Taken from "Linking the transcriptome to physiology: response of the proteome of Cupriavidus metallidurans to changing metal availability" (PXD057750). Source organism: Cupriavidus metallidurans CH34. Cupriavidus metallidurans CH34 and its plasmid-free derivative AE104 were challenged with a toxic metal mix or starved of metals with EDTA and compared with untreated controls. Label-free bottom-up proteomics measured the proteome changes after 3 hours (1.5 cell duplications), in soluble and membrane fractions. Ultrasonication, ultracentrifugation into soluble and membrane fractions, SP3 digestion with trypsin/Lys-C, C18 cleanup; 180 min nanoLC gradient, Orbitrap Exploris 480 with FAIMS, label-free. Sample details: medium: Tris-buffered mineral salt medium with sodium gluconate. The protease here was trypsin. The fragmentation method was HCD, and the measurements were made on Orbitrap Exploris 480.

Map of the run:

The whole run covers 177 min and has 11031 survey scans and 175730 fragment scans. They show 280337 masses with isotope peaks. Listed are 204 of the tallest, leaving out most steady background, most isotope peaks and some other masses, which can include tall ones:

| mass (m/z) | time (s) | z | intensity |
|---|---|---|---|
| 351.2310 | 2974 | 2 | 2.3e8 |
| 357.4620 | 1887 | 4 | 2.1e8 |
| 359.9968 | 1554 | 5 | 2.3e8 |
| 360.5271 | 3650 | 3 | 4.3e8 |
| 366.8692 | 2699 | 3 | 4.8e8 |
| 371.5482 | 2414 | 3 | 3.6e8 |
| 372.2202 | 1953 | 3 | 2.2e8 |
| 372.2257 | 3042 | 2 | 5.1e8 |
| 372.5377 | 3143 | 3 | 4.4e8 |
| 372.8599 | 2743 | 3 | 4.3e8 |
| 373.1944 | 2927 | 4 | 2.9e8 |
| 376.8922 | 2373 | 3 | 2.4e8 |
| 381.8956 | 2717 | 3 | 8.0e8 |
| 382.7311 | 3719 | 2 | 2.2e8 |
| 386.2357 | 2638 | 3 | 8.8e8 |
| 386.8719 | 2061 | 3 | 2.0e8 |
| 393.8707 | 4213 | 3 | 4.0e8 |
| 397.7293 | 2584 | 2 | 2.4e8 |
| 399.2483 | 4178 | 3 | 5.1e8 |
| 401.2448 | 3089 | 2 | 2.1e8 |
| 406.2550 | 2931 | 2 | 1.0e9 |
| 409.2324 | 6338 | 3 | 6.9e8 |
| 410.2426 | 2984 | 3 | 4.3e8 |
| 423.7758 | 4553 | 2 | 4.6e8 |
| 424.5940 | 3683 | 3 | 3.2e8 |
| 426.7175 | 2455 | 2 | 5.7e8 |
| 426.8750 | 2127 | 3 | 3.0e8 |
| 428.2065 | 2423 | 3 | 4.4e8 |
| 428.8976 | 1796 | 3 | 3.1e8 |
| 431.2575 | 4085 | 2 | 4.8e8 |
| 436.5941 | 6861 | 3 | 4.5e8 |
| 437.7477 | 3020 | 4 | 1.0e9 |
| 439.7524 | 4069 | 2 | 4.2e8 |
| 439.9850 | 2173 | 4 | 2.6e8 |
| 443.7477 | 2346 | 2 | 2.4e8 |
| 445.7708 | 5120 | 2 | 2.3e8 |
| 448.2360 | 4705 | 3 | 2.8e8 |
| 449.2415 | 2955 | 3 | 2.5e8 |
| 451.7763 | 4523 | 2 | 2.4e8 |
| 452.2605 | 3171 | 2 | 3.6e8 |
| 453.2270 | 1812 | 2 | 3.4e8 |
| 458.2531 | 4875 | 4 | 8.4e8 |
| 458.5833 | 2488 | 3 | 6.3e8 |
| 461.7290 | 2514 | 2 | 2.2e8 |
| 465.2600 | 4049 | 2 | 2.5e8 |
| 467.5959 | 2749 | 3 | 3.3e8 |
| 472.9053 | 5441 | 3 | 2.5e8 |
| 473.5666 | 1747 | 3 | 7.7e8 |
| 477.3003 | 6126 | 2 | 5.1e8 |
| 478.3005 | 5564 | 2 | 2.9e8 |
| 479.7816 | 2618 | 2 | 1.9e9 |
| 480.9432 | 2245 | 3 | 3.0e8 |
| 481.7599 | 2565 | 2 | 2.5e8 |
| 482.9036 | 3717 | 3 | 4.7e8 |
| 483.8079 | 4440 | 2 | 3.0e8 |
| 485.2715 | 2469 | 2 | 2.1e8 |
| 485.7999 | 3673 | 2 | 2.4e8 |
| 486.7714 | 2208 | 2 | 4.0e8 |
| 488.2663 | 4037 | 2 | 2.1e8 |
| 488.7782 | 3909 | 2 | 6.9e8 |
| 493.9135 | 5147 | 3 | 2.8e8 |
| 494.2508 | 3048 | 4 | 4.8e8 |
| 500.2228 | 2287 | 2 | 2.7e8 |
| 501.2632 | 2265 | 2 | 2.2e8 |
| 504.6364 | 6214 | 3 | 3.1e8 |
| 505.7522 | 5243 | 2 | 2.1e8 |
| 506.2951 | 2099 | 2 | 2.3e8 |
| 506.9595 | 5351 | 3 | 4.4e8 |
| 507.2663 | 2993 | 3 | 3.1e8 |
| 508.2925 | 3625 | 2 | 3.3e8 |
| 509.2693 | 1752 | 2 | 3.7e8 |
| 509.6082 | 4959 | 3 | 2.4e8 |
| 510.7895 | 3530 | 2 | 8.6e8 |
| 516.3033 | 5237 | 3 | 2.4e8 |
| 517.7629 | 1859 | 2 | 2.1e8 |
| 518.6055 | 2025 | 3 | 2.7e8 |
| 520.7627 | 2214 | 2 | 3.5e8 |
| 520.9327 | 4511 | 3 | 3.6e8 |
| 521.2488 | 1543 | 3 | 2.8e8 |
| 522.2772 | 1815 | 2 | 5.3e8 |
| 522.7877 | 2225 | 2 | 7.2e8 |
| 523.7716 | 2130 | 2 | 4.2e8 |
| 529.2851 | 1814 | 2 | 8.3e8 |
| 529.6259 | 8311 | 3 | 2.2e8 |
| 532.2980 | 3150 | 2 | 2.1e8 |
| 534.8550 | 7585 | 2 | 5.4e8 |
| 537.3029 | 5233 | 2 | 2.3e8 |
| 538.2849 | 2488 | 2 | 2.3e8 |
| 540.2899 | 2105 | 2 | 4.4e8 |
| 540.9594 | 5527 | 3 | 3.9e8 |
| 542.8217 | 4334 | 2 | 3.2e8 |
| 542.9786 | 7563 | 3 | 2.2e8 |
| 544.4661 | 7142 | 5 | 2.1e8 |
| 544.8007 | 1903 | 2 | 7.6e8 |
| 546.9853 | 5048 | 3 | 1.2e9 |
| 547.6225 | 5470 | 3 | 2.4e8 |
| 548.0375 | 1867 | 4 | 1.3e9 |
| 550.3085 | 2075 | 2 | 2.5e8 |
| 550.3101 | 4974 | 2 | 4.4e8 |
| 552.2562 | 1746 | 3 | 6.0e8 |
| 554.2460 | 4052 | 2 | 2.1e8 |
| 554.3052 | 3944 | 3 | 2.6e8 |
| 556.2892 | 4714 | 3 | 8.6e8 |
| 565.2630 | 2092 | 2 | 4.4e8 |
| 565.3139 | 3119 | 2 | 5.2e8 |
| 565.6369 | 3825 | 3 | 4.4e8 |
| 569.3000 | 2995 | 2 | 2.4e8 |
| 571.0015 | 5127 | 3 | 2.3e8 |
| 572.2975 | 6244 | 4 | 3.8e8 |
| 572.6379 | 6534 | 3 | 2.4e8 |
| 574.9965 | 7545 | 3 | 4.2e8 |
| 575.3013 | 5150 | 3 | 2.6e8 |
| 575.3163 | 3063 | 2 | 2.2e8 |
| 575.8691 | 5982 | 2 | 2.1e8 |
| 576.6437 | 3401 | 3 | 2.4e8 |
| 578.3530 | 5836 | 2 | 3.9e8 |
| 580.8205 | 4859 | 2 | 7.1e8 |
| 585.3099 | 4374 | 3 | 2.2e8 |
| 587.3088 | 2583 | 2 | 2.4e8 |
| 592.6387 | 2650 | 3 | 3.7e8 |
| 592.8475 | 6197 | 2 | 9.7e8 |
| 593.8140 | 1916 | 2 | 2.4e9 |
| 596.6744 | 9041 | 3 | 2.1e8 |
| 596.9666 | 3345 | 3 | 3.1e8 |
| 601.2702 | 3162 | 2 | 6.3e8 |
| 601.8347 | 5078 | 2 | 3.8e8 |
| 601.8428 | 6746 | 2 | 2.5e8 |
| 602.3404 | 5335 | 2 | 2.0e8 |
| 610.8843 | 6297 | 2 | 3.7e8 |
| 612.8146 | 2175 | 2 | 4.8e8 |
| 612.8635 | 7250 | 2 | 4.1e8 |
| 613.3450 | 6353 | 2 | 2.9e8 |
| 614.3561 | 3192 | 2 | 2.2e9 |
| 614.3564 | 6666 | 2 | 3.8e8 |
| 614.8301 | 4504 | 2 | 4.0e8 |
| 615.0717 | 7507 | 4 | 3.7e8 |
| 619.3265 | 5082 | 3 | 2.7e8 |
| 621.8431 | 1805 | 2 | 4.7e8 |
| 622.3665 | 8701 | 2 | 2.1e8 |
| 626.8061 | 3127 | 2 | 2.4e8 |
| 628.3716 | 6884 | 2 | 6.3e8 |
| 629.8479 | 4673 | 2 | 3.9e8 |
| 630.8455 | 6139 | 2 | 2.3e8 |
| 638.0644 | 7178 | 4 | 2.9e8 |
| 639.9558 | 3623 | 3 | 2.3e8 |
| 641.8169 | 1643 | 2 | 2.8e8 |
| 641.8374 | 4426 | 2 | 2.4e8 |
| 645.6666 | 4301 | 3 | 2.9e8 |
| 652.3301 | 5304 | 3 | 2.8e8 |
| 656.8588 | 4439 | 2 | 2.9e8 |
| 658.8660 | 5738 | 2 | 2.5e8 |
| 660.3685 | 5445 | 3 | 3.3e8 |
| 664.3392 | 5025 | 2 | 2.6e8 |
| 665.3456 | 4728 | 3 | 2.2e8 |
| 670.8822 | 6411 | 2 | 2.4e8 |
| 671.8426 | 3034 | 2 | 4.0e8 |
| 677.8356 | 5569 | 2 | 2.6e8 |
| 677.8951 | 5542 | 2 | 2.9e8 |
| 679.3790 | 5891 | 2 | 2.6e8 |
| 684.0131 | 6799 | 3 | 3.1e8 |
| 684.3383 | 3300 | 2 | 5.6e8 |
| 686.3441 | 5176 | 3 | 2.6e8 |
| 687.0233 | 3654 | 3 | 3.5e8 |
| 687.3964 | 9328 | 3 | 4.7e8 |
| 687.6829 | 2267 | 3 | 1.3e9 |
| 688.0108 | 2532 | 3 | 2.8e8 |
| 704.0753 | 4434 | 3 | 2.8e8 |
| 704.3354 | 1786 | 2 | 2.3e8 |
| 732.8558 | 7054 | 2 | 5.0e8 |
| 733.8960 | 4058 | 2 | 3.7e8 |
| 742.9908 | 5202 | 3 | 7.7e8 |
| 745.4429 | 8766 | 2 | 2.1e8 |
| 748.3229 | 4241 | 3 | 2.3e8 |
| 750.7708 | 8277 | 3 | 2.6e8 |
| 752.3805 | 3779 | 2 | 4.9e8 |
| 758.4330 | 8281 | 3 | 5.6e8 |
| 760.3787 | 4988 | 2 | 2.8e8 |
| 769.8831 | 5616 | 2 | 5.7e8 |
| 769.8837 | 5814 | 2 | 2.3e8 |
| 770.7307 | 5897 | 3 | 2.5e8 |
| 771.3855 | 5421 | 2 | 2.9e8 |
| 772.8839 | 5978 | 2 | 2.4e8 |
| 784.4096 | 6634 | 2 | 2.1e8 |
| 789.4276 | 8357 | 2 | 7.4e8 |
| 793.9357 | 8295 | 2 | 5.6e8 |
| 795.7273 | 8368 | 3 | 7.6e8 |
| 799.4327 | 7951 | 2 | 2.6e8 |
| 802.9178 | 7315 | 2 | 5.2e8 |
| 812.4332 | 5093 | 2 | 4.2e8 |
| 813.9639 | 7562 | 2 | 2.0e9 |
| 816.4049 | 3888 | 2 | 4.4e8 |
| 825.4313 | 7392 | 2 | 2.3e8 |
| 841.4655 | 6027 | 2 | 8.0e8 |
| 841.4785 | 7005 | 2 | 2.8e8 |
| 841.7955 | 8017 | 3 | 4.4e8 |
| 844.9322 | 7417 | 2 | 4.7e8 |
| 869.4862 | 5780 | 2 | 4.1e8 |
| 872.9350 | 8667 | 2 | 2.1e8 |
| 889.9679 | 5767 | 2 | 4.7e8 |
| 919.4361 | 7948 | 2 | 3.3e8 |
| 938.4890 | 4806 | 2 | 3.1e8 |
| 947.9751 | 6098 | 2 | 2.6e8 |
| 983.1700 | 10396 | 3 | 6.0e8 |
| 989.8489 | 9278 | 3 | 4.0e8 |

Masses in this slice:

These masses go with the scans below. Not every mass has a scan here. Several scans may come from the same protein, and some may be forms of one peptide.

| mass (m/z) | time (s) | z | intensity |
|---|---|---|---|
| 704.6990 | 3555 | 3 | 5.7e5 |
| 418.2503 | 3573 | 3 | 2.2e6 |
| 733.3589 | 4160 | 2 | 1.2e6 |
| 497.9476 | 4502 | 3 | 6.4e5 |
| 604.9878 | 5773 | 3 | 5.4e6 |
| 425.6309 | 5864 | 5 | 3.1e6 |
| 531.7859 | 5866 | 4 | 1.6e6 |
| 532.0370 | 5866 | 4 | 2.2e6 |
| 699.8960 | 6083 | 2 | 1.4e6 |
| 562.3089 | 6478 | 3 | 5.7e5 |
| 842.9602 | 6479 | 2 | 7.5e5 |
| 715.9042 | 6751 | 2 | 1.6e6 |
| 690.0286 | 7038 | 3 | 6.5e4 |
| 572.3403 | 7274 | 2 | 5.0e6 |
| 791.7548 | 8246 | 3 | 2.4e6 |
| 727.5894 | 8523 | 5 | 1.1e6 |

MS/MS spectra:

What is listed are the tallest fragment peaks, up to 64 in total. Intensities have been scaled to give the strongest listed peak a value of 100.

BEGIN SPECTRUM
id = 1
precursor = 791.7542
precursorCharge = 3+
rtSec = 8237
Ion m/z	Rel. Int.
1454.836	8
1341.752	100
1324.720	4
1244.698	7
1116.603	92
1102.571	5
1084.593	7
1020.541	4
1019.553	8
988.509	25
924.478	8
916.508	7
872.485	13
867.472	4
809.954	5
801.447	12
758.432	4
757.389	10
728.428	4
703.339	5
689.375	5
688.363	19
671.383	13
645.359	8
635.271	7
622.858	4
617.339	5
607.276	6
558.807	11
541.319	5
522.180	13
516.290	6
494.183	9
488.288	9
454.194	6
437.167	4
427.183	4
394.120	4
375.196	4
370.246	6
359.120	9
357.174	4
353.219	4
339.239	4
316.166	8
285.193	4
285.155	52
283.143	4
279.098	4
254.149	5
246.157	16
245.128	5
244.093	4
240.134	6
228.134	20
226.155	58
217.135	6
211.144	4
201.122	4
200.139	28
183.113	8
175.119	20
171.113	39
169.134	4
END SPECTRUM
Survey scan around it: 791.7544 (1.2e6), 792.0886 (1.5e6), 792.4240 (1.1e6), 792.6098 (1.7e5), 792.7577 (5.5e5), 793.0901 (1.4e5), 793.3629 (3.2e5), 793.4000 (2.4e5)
Peaks accounted for:
  175.119 y1 +R
  246.157 y2 +A
  375.196 y3 +E
  488.288 y4 +L
  688.363 y6 +AE
  801.447 y7 +I
  872.485 y8 +A
  1019.553 y9 +F
  1116.603 y10 +P
  558.807 y10++
  1244.698 y11 +K
  622.858 y11++
  1341.752 y12 +P
  671.383 y12++
  1454.836 y13 +L
  924.478 y16++ +DDY
  988.509 y18++ +GA
  171.113 b2 +GL
  285.155 b3 +N
  1324.720 y12-NH3
  200.139 int. LN-CO
  211.144 int. LP
  217.135 int. PF-CO
  226.155 int. PK
  228.134 int. LN
  244.093 int. GAD
  245.128 int. PF
  279.098 int. DY
  316.166 int. PFA
  339.239 int. LPK
  357.174 int. LGAD
  359.120 int. GADD
Suggested sequence: GLNLGADDYLPKPFAIAELEAR
Probability correct: 0.99

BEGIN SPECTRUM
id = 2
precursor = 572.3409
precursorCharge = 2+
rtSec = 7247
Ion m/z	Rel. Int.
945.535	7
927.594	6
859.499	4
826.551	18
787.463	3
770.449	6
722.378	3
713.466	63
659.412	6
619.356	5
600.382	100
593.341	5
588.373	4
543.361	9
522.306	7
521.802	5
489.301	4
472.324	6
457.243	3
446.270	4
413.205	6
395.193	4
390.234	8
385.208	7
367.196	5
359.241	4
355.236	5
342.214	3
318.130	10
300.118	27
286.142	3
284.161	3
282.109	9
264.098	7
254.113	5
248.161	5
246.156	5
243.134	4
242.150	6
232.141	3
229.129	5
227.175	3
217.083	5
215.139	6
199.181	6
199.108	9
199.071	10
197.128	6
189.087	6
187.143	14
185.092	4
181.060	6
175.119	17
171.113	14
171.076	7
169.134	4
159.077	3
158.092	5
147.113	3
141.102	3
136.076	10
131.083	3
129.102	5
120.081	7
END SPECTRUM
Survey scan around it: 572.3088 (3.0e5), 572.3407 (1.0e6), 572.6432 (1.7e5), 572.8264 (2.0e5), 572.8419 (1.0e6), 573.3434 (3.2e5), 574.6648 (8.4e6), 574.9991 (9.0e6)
Peaks accounted for:
  175.119 y1 +R
  246.156 y2 +A
  359.241 y3 +L
  472.324 y4 +L
  543.361 y5 +A
  600.382 y6 +G
  713.466 y7 +L
  826.551 y8 +L
  927.594 y9 +T
  217.083 b2 +ES
  318.130 b3 +T
  158.092 y1-NH3
  229.129 y2-NH3
  342.214 y3-NH3
  199.071 b2-H2O
  300.118 b3-H2O
  413.205 b4-H2O
  189.087 a2
  171.113 int. LG
  187.143 int. TL-CO
  197.128 int. TL-H2O
  199.181 int. LL-CO
  215.139 int. TL
  227.175 int. LL
  242.150 int. LGA
  355.236 int. LLGA
Suggested sequence: ESTLLGALLAR
Probability correct: 0.99

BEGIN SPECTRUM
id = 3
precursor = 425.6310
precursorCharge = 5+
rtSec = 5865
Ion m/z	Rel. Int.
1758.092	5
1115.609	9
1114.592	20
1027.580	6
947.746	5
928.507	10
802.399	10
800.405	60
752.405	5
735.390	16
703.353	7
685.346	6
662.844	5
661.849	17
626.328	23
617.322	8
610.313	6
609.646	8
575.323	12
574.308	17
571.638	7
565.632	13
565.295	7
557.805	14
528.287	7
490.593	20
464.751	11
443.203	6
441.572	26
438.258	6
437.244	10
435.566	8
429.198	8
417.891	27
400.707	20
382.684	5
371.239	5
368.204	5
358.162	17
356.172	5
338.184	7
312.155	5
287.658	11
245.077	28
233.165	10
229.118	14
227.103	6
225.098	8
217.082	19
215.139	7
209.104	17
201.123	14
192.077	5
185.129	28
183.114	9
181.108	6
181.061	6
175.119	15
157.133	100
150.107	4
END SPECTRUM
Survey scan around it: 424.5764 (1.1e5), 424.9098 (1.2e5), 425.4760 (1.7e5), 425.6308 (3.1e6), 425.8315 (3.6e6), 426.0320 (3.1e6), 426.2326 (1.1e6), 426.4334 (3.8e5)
Peaks accounted for:
  175.119 y1 +R
  338.184 y2 +Y
  437.244 y3 +V
  574.308 y4 +H
  287.658 y4++
  703.353 y5 +E
  800.405 y6 +P
  400.707 y6++
  928.507 y7 +K
  464.751 y7++
  1027.580 y8 +V
  1114.592 y9 +S
  557.805 y9++
  626.328 y10++ +H
  417.891 y10+++
  661.849 y11++ +A
  441.572 y11+++
  735.390 y12++ +F
  490.593 y12+++
  528.287 y13+++ +L
  609.646 y15+++ +DE
  185.129 b2 +AI
  685.346 y5-H2O
  617.322 y10-H2O++
  157.133 a2
  181.108 int. AH-CO
  201.123 int. LD-CO
  209.104 int. AH
  217.082 int. DE-CO
  225.098 int. HS
  227.103 int. PE
  229.118 int. LD
  245.077 int. DE
  356.172 int. FAH
  358.162 int. LDE
  443.203 int. FAHS
Suggested sequence: AILDELFAHSVKPEHVYR
Probability correct: 0.99

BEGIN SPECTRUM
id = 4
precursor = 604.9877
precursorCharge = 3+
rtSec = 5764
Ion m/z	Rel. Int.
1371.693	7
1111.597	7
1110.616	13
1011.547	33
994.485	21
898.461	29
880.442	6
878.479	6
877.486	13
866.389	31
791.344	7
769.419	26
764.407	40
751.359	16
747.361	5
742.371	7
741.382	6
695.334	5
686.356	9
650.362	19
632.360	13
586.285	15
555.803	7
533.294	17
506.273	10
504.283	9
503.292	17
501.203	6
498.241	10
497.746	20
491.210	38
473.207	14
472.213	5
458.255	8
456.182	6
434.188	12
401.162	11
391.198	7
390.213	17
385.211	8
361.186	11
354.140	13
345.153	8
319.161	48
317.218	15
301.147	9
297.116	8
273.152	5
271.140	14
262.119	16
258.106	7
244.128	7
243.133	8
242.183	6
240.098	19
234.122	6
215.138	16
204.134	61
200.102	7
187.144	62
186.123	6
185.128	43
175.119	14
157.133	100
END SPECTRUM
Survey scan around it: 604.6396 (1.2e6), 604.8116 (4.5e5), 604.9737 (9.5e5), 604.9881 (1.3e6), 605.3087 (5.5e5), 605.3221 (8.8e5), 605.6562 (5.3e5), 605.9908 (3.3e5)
Peaks accounted for:
  317.218 y3 +GLK
  533.294 y5 +TD
  632.360 y6 +V
  769.419 y7 +H
  385.211 y7++
  898.461 y8 +E
  1011.547 y9 +I
  506.273 y9++
  1110.616 y10 +V
  555.803 y10++
  686.356 y13++ +GGF
  185.128 b2 +AL
  880.442 y8-H2O
  741.382 y14-H2O++
  157.133 a2
  262.119 int. GGF
  361.186 int. GGFV
Suggested sequence: ALEQGGFVIEHVTDGLK
Probability correct: 0.98
Probable co-eluting peptide: AAQAAGSTNYLNFITNR (3+, m/z 604.64): y1 175.119, b3 271.140, y4 503.292, y5 650.362, y6 764.407, y7 877.486

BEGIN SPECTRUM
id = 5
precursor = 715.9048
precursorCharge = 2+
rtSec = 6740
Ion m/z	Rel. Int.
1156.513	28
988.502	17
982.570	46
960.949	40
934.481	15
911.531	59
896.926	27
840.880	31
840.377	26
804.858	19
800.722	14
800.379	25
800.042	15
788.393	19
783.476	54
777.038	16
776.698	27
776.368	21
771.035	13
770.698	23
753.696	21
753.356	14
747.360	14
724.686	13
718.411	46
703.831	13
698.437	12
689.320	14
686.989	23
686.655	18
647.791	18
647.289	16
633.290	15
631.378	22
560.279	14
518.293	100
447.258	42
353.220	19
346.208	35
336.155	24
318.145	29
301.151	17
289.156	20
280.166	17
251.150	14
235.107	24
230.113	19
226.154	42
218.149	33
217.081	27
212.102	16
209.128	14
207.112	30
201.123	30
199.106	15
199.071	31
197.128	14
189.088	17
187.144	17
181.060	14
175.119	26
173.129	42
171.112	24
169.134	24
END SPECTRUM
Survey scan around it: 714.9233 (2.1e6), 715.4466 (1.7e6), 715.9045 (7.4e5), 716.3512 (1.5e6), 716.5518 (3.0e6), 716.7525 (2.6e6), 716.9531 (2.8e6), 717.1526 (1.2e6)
Peaks accounted for:
  175.119 y1 +R
  783.476 y7
  911.531 y9 +GA
  982.570 y10 +A
  235.107 b2 +SF
  336.155 b3 +T
  447.258 y9-H2O++
  318.145 b3-H2O
  207.112 a2
Suggested sequence: SFTLAGAPLSLTPR
Probability correct: 0.90
Probable co-eluting peptide: KPTPSDESQADHLSDALQHLSSAVESESIATGAAK (5+, m/z 716.35): y2 218.149, b2 226.154, y4 346.208, y6 518.293, y7 631.378, y8 718.411, y10 934.481, b11 1156.513

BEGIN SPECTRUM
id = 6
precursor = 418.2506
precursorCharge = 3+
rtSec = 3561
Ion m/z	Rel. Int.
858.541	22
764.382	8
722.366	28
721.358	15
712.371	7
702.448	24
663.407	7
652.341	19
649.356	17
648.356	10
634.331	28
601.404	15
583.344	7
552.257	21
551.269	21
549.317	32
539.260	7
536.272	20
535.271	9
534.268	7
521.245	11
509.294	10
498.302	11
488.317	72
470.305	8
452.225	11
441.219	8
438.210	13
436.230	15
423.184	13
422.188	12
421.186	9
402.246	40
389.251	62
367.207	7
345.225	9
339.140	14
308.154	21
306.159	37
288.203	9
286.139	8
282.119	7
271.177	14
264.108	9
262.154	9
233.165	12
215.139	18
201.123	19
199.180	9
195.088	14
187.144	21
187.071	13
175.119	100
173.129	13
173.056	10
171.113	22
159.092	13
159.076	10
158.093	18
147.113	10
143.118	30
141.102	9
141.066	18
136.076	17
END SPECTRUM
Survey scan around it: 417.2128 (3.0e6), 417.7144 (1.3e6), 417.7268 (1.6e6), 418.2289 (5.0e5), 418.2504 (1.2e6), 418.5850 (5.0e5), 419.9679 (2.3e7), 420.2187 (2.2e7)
Peaks accounted for:
  175.119 y1 +R
  288.203 y2 +L
  389.251 y3 +T
  488.317 y4 +V
  601.404 y5 +I
  702.448 y6 +T
  858.541 y8 +GV
  498.302 y9++ +H
  201.123 b2 +LS
  452.225 b5 +GHG
  652.341 b7 +VT
  158.093 y1-NH3
  271.177 y2-NH3
  470.305 y4-H2O
  634.331 b7-H2O
  173.129 a2
  264.108 int. SGH-H2O
  282.119 int. SGH
  339.140 int. SGHG
Suggested sequence: LSGHGVTIVTLR
Probability correct: 0.99
Probable co-eluting peptide: GDLFGAVR (2+, m/z 417.73): b2 173.056, b3 286.139, y3 345.225, y4 402.246, y5 549.317

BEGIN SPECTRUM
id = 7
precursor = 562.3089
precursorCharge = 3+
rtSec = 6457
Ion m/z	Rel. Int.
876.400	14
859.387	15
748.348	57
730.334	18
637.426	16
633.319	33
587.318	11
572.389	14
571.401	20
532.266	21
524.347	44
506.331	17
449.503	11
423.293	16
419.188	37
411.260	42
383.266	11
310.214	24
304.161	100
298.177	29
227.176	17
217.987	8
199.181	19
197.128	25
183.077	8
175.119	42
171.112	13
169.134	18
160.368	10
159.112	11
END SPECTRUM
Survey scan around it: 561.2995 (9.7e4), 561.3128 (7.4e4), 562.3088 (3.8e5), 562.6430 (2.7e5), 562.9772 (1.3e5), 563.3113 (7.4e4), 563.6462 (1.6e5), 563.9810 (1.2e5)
Peaks accounted for:
  175.119 y1 +R
  304.161 y2 +E
  419.188 y3 +D
  532.266 y4 +L
  633.319 y5 +T
  748.348 y6 +D
  876.400 y7 +Q
  298.177 b3 +TPV
  411.260 b4 +L
  524.347 b5 +I
  637.426 b6 +L
  730.334 y6-H2O
  859.387 y7-NH3
  506.331 b5-H2O
  171.112 a2
  383.266 a4
  169.134 int. PV-CO
  197.128 int. PV
  199.181 int. LI-CO
  227.176 int. LI
  310.214 int. PVL
  423.293 int. PVLI
Suggested sequence: TPVLILTAQDTLDER
Probability correct: 0.99

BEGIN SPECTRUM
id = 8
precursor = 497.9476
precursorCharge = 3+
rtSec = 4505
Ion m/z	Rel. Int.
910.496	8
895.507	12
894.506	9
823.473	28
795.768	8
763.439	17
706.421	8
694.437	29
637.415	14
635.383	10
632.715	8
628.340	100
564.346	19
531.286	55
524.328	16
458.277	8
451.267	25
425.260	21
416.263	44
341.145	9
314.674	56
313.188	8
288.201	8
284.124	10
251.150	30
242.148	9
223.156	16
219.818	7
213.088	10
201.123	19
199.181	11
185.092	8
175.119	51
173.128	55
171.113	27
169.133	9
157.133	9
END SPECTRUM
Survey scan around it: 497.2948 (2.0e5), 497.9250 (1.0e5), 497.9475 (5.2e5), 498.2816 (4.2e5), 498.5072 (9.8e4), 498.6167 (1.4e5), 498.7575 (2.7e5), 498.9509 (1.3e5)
Peaks accounted for:
  175.119 y1 +R
  288.201 y2 +L
  416.263 y3 +Q
  531.286 y4 +D
  628.340 y5 +P
  314.674 y5++
  201.123 b2 +SL
  451.267 b4 +LH
  564.346 b5 +L
  635.383 b6 +A
  706.421 b7 +A
  763.439 b8 +G
  173.128 a2
  185.092 int. PD-CO
  213.088 int. PD
  223.156 int. LH-CO
  242.148 int. QL
  251.150 int. LH
  313.188 int. LAAG
  341.145 int. PDQ
Suggested sequence: SLLHLAAGTPDQLR
Probability correct: 0.99

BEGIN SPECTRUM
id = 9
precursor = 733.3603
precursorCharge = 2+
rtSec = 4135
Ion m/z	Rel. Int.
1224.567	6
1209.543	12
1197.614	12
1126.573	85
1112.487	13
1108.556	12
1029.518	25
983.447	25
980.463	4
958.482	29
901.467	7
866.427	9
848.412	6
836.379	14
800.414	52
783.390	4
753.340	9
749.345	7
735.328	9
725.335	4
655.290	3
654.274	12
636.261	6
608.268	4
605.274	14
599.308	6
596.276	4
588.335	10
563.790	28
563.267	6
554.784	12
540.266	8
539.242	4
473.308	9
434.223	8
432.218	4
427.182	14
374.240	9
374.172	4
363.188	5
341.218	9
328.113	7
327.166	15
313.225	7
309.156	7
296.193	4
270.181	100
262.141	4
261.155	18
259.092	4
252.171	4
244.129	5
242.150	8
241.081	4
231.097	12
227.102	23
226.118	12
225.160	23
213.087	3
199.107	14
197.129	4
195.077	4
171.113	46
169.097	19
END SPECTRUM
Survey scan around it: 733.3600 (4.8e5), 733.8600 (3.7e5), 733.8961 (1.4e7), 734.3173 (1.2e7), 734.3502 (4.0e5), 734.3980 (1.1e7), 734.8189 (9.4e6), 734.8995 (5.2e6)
Peaks accounted for:
  432.218 y4
  1224.567 y11
  242.150 b2 +LQ
  901.467 b8-H2O
Suggested sequence: LQC[Carbamidomethyl]GTLVFDGEAR
Probability correct: 0.60
Probable co-eluting peptide: EEPEFSWEATDK (2+, m/z 734.32): b2 259.092, y2 262.141, y3 363.188, y4 434.223, y5 563.267, y6 749.345, y7 836.379, y8 983.447, y9 1112.487, y10 1209.543

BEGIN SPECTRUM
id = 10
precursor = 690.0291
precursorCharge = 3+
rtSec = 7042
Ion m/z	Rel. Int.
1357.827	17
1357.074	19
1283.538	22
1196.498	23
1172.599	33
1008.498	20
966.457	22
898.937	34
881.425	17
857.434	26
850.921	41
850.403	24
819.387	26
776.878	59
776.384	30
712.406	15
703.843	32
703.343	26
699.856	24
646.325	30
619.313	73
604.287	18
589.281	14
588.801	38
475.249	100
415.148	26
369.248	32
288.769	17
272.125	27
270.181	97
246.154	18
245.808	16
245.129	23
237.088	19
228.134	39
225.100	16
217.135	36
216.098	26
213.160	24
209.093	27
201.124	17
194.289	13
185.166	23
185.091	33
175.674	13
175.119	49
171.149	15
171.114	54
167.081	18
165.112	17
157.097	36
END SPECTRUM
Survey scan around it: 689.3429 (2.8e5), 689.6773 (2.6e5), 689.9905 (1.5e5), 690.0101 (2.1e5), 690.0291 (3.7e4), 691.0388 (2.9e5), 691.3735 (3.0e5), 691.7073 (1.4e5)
Peaks accounted for: -
Suggested sequence: not identified

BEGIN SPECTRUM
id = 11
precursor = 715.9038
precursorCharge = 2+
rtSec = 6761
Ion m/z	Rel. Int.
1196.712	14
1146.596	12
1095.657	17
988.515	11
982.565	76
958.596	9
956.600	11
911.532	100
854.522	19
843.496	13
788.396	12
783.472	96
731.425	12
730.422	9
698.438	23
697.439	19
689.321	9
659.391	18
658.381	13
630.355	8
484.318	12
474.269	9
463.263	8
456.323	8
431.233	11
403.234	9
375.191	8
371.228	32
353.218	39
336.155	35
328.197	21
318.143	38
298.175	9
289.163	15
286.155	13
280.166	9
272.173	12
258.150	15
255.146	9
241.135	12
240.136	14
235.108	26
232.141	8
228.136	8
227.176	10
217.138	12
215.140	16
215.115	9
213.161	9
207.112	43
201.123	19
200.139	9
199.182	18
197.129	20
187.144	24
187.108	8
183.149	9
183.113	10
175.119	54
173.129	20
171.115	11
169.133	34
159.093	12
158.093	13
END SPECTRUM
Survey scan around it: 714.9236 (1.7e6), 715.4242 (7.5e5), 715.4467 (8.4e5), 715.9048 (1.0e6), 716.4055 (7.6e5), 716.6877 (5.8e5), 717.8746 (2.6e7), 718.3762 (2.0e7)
The same precursor as scan 5 and at about the same time. Recurring here: scan 5's b2, b3, y1, y7, y9 and y10.
Peaks accounted for:
  175.119 y1 +R
  272.173 y2 +P
  783.472 y7
  854.522 y8 +A
  911.532 y9 +G
  982.565 y10 +A
  1095.657 y11 +L
  1196.712 y12 +T
  235.108 b2 +SF
  336.155 b3 +T
  158.093 y1-NH3
  255.146 y2-NH3
  318.143 b3-H2O
  431.233 b4-H2O
  207.112 a2
  173.129 int. LS-CO
  183.113 int. LS-H2O
  187.144 int. TL-CO
  197.129 int. TL-H2O
  201.123 int. LS
  215.140 int. TL
  280.166 int. PLS-H2O
  298.175 int. PLS
Suggested sequence: SFTLAGAPLSLTPR
Probability correct: 0.99

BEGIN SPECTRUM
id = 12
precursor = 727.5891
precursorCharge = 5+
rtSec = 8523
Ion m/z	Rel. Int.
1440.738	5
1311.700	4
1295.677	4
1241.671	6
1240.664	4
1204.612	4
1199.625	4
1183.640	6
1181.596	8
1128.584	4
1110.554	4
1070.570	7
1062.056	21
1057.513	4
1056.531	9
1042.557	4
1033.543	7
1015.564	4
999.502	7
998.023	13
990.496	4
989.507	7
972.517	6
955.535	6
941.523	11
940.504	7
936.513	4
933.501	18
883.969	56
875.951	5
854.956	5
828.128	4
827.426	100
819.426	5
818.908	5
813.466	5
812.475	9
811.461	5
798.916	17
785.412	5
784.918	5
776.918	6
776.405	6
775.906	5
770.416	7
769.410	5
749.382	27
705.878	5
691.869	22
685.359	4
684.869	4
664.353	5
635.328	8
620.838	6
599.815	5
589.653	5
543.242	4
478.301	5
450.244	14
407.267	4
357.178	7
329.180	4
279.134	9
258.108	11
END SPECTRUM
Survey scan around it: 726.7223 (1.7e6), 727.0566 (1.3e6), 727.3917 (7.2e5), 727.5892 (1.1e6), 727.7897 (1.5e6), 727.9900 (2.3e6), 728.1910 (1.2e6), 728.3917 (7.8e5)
Peaks accounted for:
  450.244 y3 +FQR
  1056.531 y9
  635.328 y11++ +GR
  691.869 y12++ +L
  749.382 y13++ +D
  798.916 y14++ +V
  827.426 y15++ +G
  883.969 y16++ +I
  589.653 y16+++
  933.501 y17++ +V
  998.023 y18++ +E
  1033.543 y19++ +A
  1062.056 y20++ +G
  329.180 b3 +SLQ
  989.507 b8
  664.353 b12++
  784.918 b15++ +ALG
  818.908 y15-NH3++
  776.405 b15-NH3++
  875.951 b17-H2O++
  258.108 int. GAE
  357.178 int. LQD
Suggested sequence: SLQDFEIRPLGAALGAEVIGVDLGRPLSHGDFQR
Probability correct: 0.90

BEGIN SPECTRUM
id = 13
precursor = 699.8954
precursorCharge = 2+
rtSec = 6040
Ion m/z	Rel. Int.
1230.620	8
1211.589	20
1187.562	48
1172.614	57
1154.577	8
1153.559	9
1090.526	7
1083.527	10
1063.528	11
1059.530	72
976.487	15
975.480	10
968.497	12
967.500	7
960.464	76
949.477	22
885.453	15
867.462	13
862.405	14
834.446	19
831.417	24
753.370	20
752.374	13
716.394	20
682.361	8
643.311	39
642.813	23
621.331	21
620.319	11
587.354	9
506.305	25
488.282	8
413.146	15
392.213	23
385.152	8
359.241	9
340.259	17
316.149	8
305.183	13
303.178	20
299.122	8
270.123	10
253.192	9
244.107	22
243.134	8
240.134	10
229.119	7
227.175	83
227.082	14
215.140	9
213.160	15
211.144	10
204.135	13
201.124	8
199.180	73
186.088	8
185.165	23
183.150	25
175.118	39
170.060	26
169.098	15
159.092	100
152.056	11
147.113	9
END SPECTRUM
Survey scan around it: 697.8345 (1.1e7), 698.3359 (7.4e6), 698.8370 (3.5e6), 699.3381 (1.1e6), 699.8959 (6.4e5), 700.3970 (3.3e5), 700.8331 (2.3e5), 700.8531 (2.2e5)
Peaks accounted for:
  175.118 y1 +R
  359.241 y3 +LA
  488.282 y4 +E
  587.354 y5 +V
  716.394 y6 +E
  831.417 y7 +D
  960.464 y8 +E
  1059.530 y9 +V
  1172.614 y10 +L
  227.175 b2 +IL
  340.259 b3 +L
  199.180 a2
Suggested sequence: ILLVEDEVELAR
Probability correct: 0.99

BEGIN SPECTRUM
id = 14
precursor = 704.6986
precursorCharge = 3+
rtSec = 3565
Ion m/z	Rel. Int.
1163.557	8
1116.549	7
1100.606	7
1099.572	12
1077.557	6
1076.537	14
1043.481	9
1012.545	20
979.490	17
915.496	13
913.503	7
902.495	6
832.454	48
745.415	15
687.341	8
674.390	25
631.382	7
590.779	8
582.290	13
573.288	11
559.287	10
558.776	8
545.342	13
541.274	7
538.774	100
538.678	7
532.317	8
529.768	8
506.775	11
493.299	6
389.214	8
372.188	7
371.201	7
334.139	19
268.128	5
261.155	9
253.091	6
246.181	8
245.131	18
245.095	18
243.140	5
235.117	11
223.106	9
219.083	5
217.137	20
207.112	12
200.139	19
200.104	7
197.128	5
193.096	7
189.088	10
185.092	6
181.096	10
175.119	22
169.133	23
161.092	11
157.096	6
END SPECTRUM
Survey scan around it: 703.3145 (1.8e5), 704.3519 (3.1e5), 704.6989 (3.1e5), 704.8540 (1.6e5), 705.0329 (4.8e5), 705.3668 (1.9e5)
Peaks accounted for: -
Suggested sequence: not identified

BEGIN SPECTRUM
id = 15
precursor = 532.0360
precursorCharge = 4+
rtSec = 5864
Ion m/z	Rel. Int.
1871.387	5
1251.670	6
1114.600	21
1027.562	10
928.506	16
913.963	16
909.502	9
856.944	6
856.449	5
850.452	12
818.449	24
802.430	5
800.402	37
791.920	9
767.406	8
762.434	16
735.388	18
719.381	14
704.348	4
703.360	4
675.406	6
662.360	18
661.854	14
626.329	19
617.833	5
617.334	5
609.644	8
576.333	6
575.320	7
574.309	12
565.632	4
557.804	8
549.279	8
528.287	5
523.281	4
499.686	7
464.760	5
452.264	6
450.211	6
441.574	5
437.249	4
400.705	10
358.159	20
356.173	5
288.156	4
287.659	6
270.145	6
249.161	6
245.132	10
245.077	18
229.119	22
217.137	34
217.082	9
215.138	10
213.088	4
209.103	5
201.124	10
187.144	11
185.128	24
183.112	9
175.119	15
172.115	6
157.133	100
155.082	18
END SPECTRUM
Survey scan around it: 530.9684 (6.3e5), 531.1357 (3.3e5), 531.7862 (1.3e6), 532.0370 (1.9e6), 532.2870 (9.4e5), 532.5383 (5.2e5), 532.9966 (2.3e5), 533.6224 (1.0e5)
Peaks accounted for:
  175.119 y1 +R
  437.249 y3 +VY
  574.309 y4 +H
  287.659 y4++
  703.360 y5 +E
  800.402 y6 +P
  400.705 y6++
  928.506 y7 +K
  464.760 y7++
  1027.562 y8 +V
  1114.600 y9 +S
  557.804 y9++
  1251.670 y10 +H
  626.329 y10++
  661.854 y11++ +A
  441.574 y11+++
  735.388 y12++ +F
  791.920 y13++ +L
  528.287 y13+++
  856.449 y14++ +E
  913.963 y15++ +D
  609.644 y15+++
  185.128 b2 +AI
  802.430 b7
  549.279 b10++ +AHS
  617.334 y10-H2O++
  767.406 b14-NH3++
  157.133 a2
  201.124 int. LD-CO
  209.103 int. AH
  217.082 int. DE-CO
  229.119 int. LD
  245.077 int. DE
  356.173 int. FAH
  358.159 int. LDE
  452.264 int. HSVK
  617.833 y10-H2O++ M+1
  662.360 y11++ M+1
  856.944 y14++ M+1
Suggested sequence: AILDELFAHSVKPEHVYR as its M+1 isotope
Probability correct: 0.99

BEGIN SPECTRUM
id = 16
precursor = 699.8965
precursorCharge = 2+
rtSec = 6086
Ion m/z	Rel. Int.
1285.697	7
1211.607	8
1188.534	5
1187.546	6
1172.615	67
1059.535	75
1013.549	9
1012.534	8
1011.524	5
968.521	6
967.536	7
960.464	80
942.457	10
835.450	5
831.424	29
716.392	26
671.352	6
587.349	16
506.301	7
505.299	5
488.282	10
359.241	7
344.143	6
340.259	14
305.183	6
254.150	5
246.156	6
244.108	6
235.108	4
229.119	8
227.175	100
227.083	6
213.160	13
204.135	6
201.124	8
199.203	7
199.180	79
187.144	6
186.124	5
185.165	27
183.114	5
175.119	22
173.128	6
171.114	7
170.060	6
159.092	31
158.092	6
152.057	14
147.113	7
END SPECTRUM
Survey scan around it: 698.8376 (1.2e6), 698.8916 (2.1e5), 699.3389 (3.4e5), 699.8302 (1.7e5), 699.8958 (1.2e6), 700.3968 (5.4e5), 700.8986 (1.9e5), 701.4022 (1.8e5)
The same precursor as scan 13. Recurring here: scan 13's y3, y4, y5, y6, y7, y8, y9 and y10.
Peaks accounted for:
  175.119 y1 +R
  246.156 y2 +A
  359.241 y3 +L
  488.282 y4 +E
  587.349 y5 +V
  716.392 y6 +E
  831.424 y7 +D
  960.464 y8 +E
  1059.535 y9 +V
  1172.615 y10 +L
  1285.697 y11 +L
  227.175 b2 +IL
  340.259 b3 +L
  158.092 y1-NH3
  942.457 y8-H2O
  199.180 a2
  185.165 int. LV-CO
  201.124 int. VE-CO
  213.160 int. LV
  229.119 int. VE
  344.143 int. VED
Suggested sequence: ILLVEDEVELAR
Probability correct: 0.99

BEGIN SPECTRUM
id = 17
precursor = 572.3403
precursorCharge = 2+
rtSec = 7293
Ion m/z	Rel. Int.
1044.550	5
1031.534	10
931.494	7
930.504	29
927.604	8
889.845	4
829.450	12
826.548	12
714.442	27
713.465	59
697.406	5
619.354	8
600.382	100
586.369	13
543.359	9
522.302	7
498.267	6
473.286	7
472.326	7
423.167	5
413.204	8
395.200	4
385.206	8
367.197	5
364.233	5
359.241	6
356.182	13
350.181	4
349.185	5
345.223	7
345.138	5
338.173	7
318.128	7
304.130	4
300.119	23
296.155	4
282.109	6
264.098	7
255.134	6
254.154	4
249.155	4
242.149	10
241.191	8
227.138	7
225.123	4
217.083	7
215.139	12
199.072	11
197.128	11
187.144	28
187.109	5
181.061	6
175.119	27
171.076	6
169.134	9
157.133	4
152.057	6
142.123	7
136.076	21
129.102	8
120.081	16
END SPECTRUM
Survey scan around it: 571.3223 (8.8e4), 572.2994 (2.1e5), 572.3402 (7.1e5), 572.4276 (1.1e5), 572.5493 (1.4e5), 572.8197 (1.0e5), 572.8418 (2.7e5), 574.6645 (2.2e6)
The same precursor as scan 2. Shared peaks include that scan's y1, y3, y4, y5, y6, y7, y8 and y9.
Peaks accounted for:
  175.119 y1 +R
  359.241 y3 +LA
  472.326 y4 +L
  543.359 y5 +A
  600.382 y6 +G
  713.465 y7 +L
  826.548 y8 +L
  927.604 y9 +T
  217.083 b2 +ES
  318.128 b3 +T
  199.072 b2-H2O
  300.119 b3-H2O
  413.204 b4-H2O
  187.144 int. TL-CO
  197.128 int. TL-H2O
  215.139 int. TL
  242.149 int. LGA
Suggested sequence: ESTLLGALLAR
Probability correct: 0.99

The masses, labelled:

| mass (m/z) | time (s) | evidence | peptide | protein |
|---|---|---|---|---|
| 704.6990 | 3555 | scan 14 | unlabelled | - |
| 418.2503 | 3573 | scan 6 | LSGHGVTIVTLR | Two-component response regulator (Q1LHB9) |
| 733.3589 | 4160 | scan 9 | LQC[Carbamidomethyl]GTLVFDGEAR (uncertain) | Two-component response regulator (Q1LHB9), if the peptide is right |
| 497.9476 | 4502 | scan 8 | SLLHLAAGTPDQLR | tauD |
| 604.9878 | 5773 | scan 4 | ALEQGGFVIEHVTDGLK | Two-component response regulator (Q1LHB9) |
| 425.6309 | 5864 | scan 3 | AILDELFAHSVKPEHVYR | tauD |
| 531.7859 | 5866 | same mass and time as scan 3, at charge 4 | AILDELFAHSVKPEHVYR | tauD |
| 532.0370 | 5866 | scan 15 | AILDELFAHSVKPEHVYR as its M+1 isotope | tauD |
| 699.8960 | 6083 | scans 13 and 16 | ILLVEDEVELAR | Two-component response regulator (Q1LHB9) |
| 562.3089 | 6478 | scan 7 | TPVLILTAQDTLDER | Two-component response regulator (Q1LHB9) |
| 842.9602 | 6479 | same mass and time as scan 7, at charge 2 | TPVLILTAQDTLDER | Two-component response regulator (Q1LHB9) |
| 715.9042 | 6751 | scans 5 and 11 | SFTLAGAPLSLTPR | Two-component response regulator (Q1LHB9) |
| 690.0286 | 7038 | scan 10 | unlabelled | - |
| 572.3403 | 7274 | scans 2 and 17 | ESTLLGALLAR | Two-component response regulator (Q1LHB9) |
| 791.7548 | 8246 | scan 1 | GLNLGADDYLPKPFAIAELEAR | Two-component response regulator (Q1LHB9) |
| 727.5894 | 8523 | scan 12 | SLQDFEIRPLGAALGAEVIGVDLGRPLSHGDFQR | tauD |

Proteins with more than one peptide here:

- Scans 1, 2, 4, 5, 6, 7, 11, 13, 16 and 17: 7 peptides of Two-component response regulator (Rmet_3585, Q1LHB9). These scans cover residues 3-14, 19-35, 73-87, 90-111, 140-164 and 201-212 of its 224 residues. Scan 9 may belong here too.
- Scans 3, 8, 12 and 15: 3 peptides of Taurine dioxygenase (TauD/TfdA family) (tauD, Q1LFS3). These scans cover residues 24-57, 249-266 and 281-294 of its 308 residues.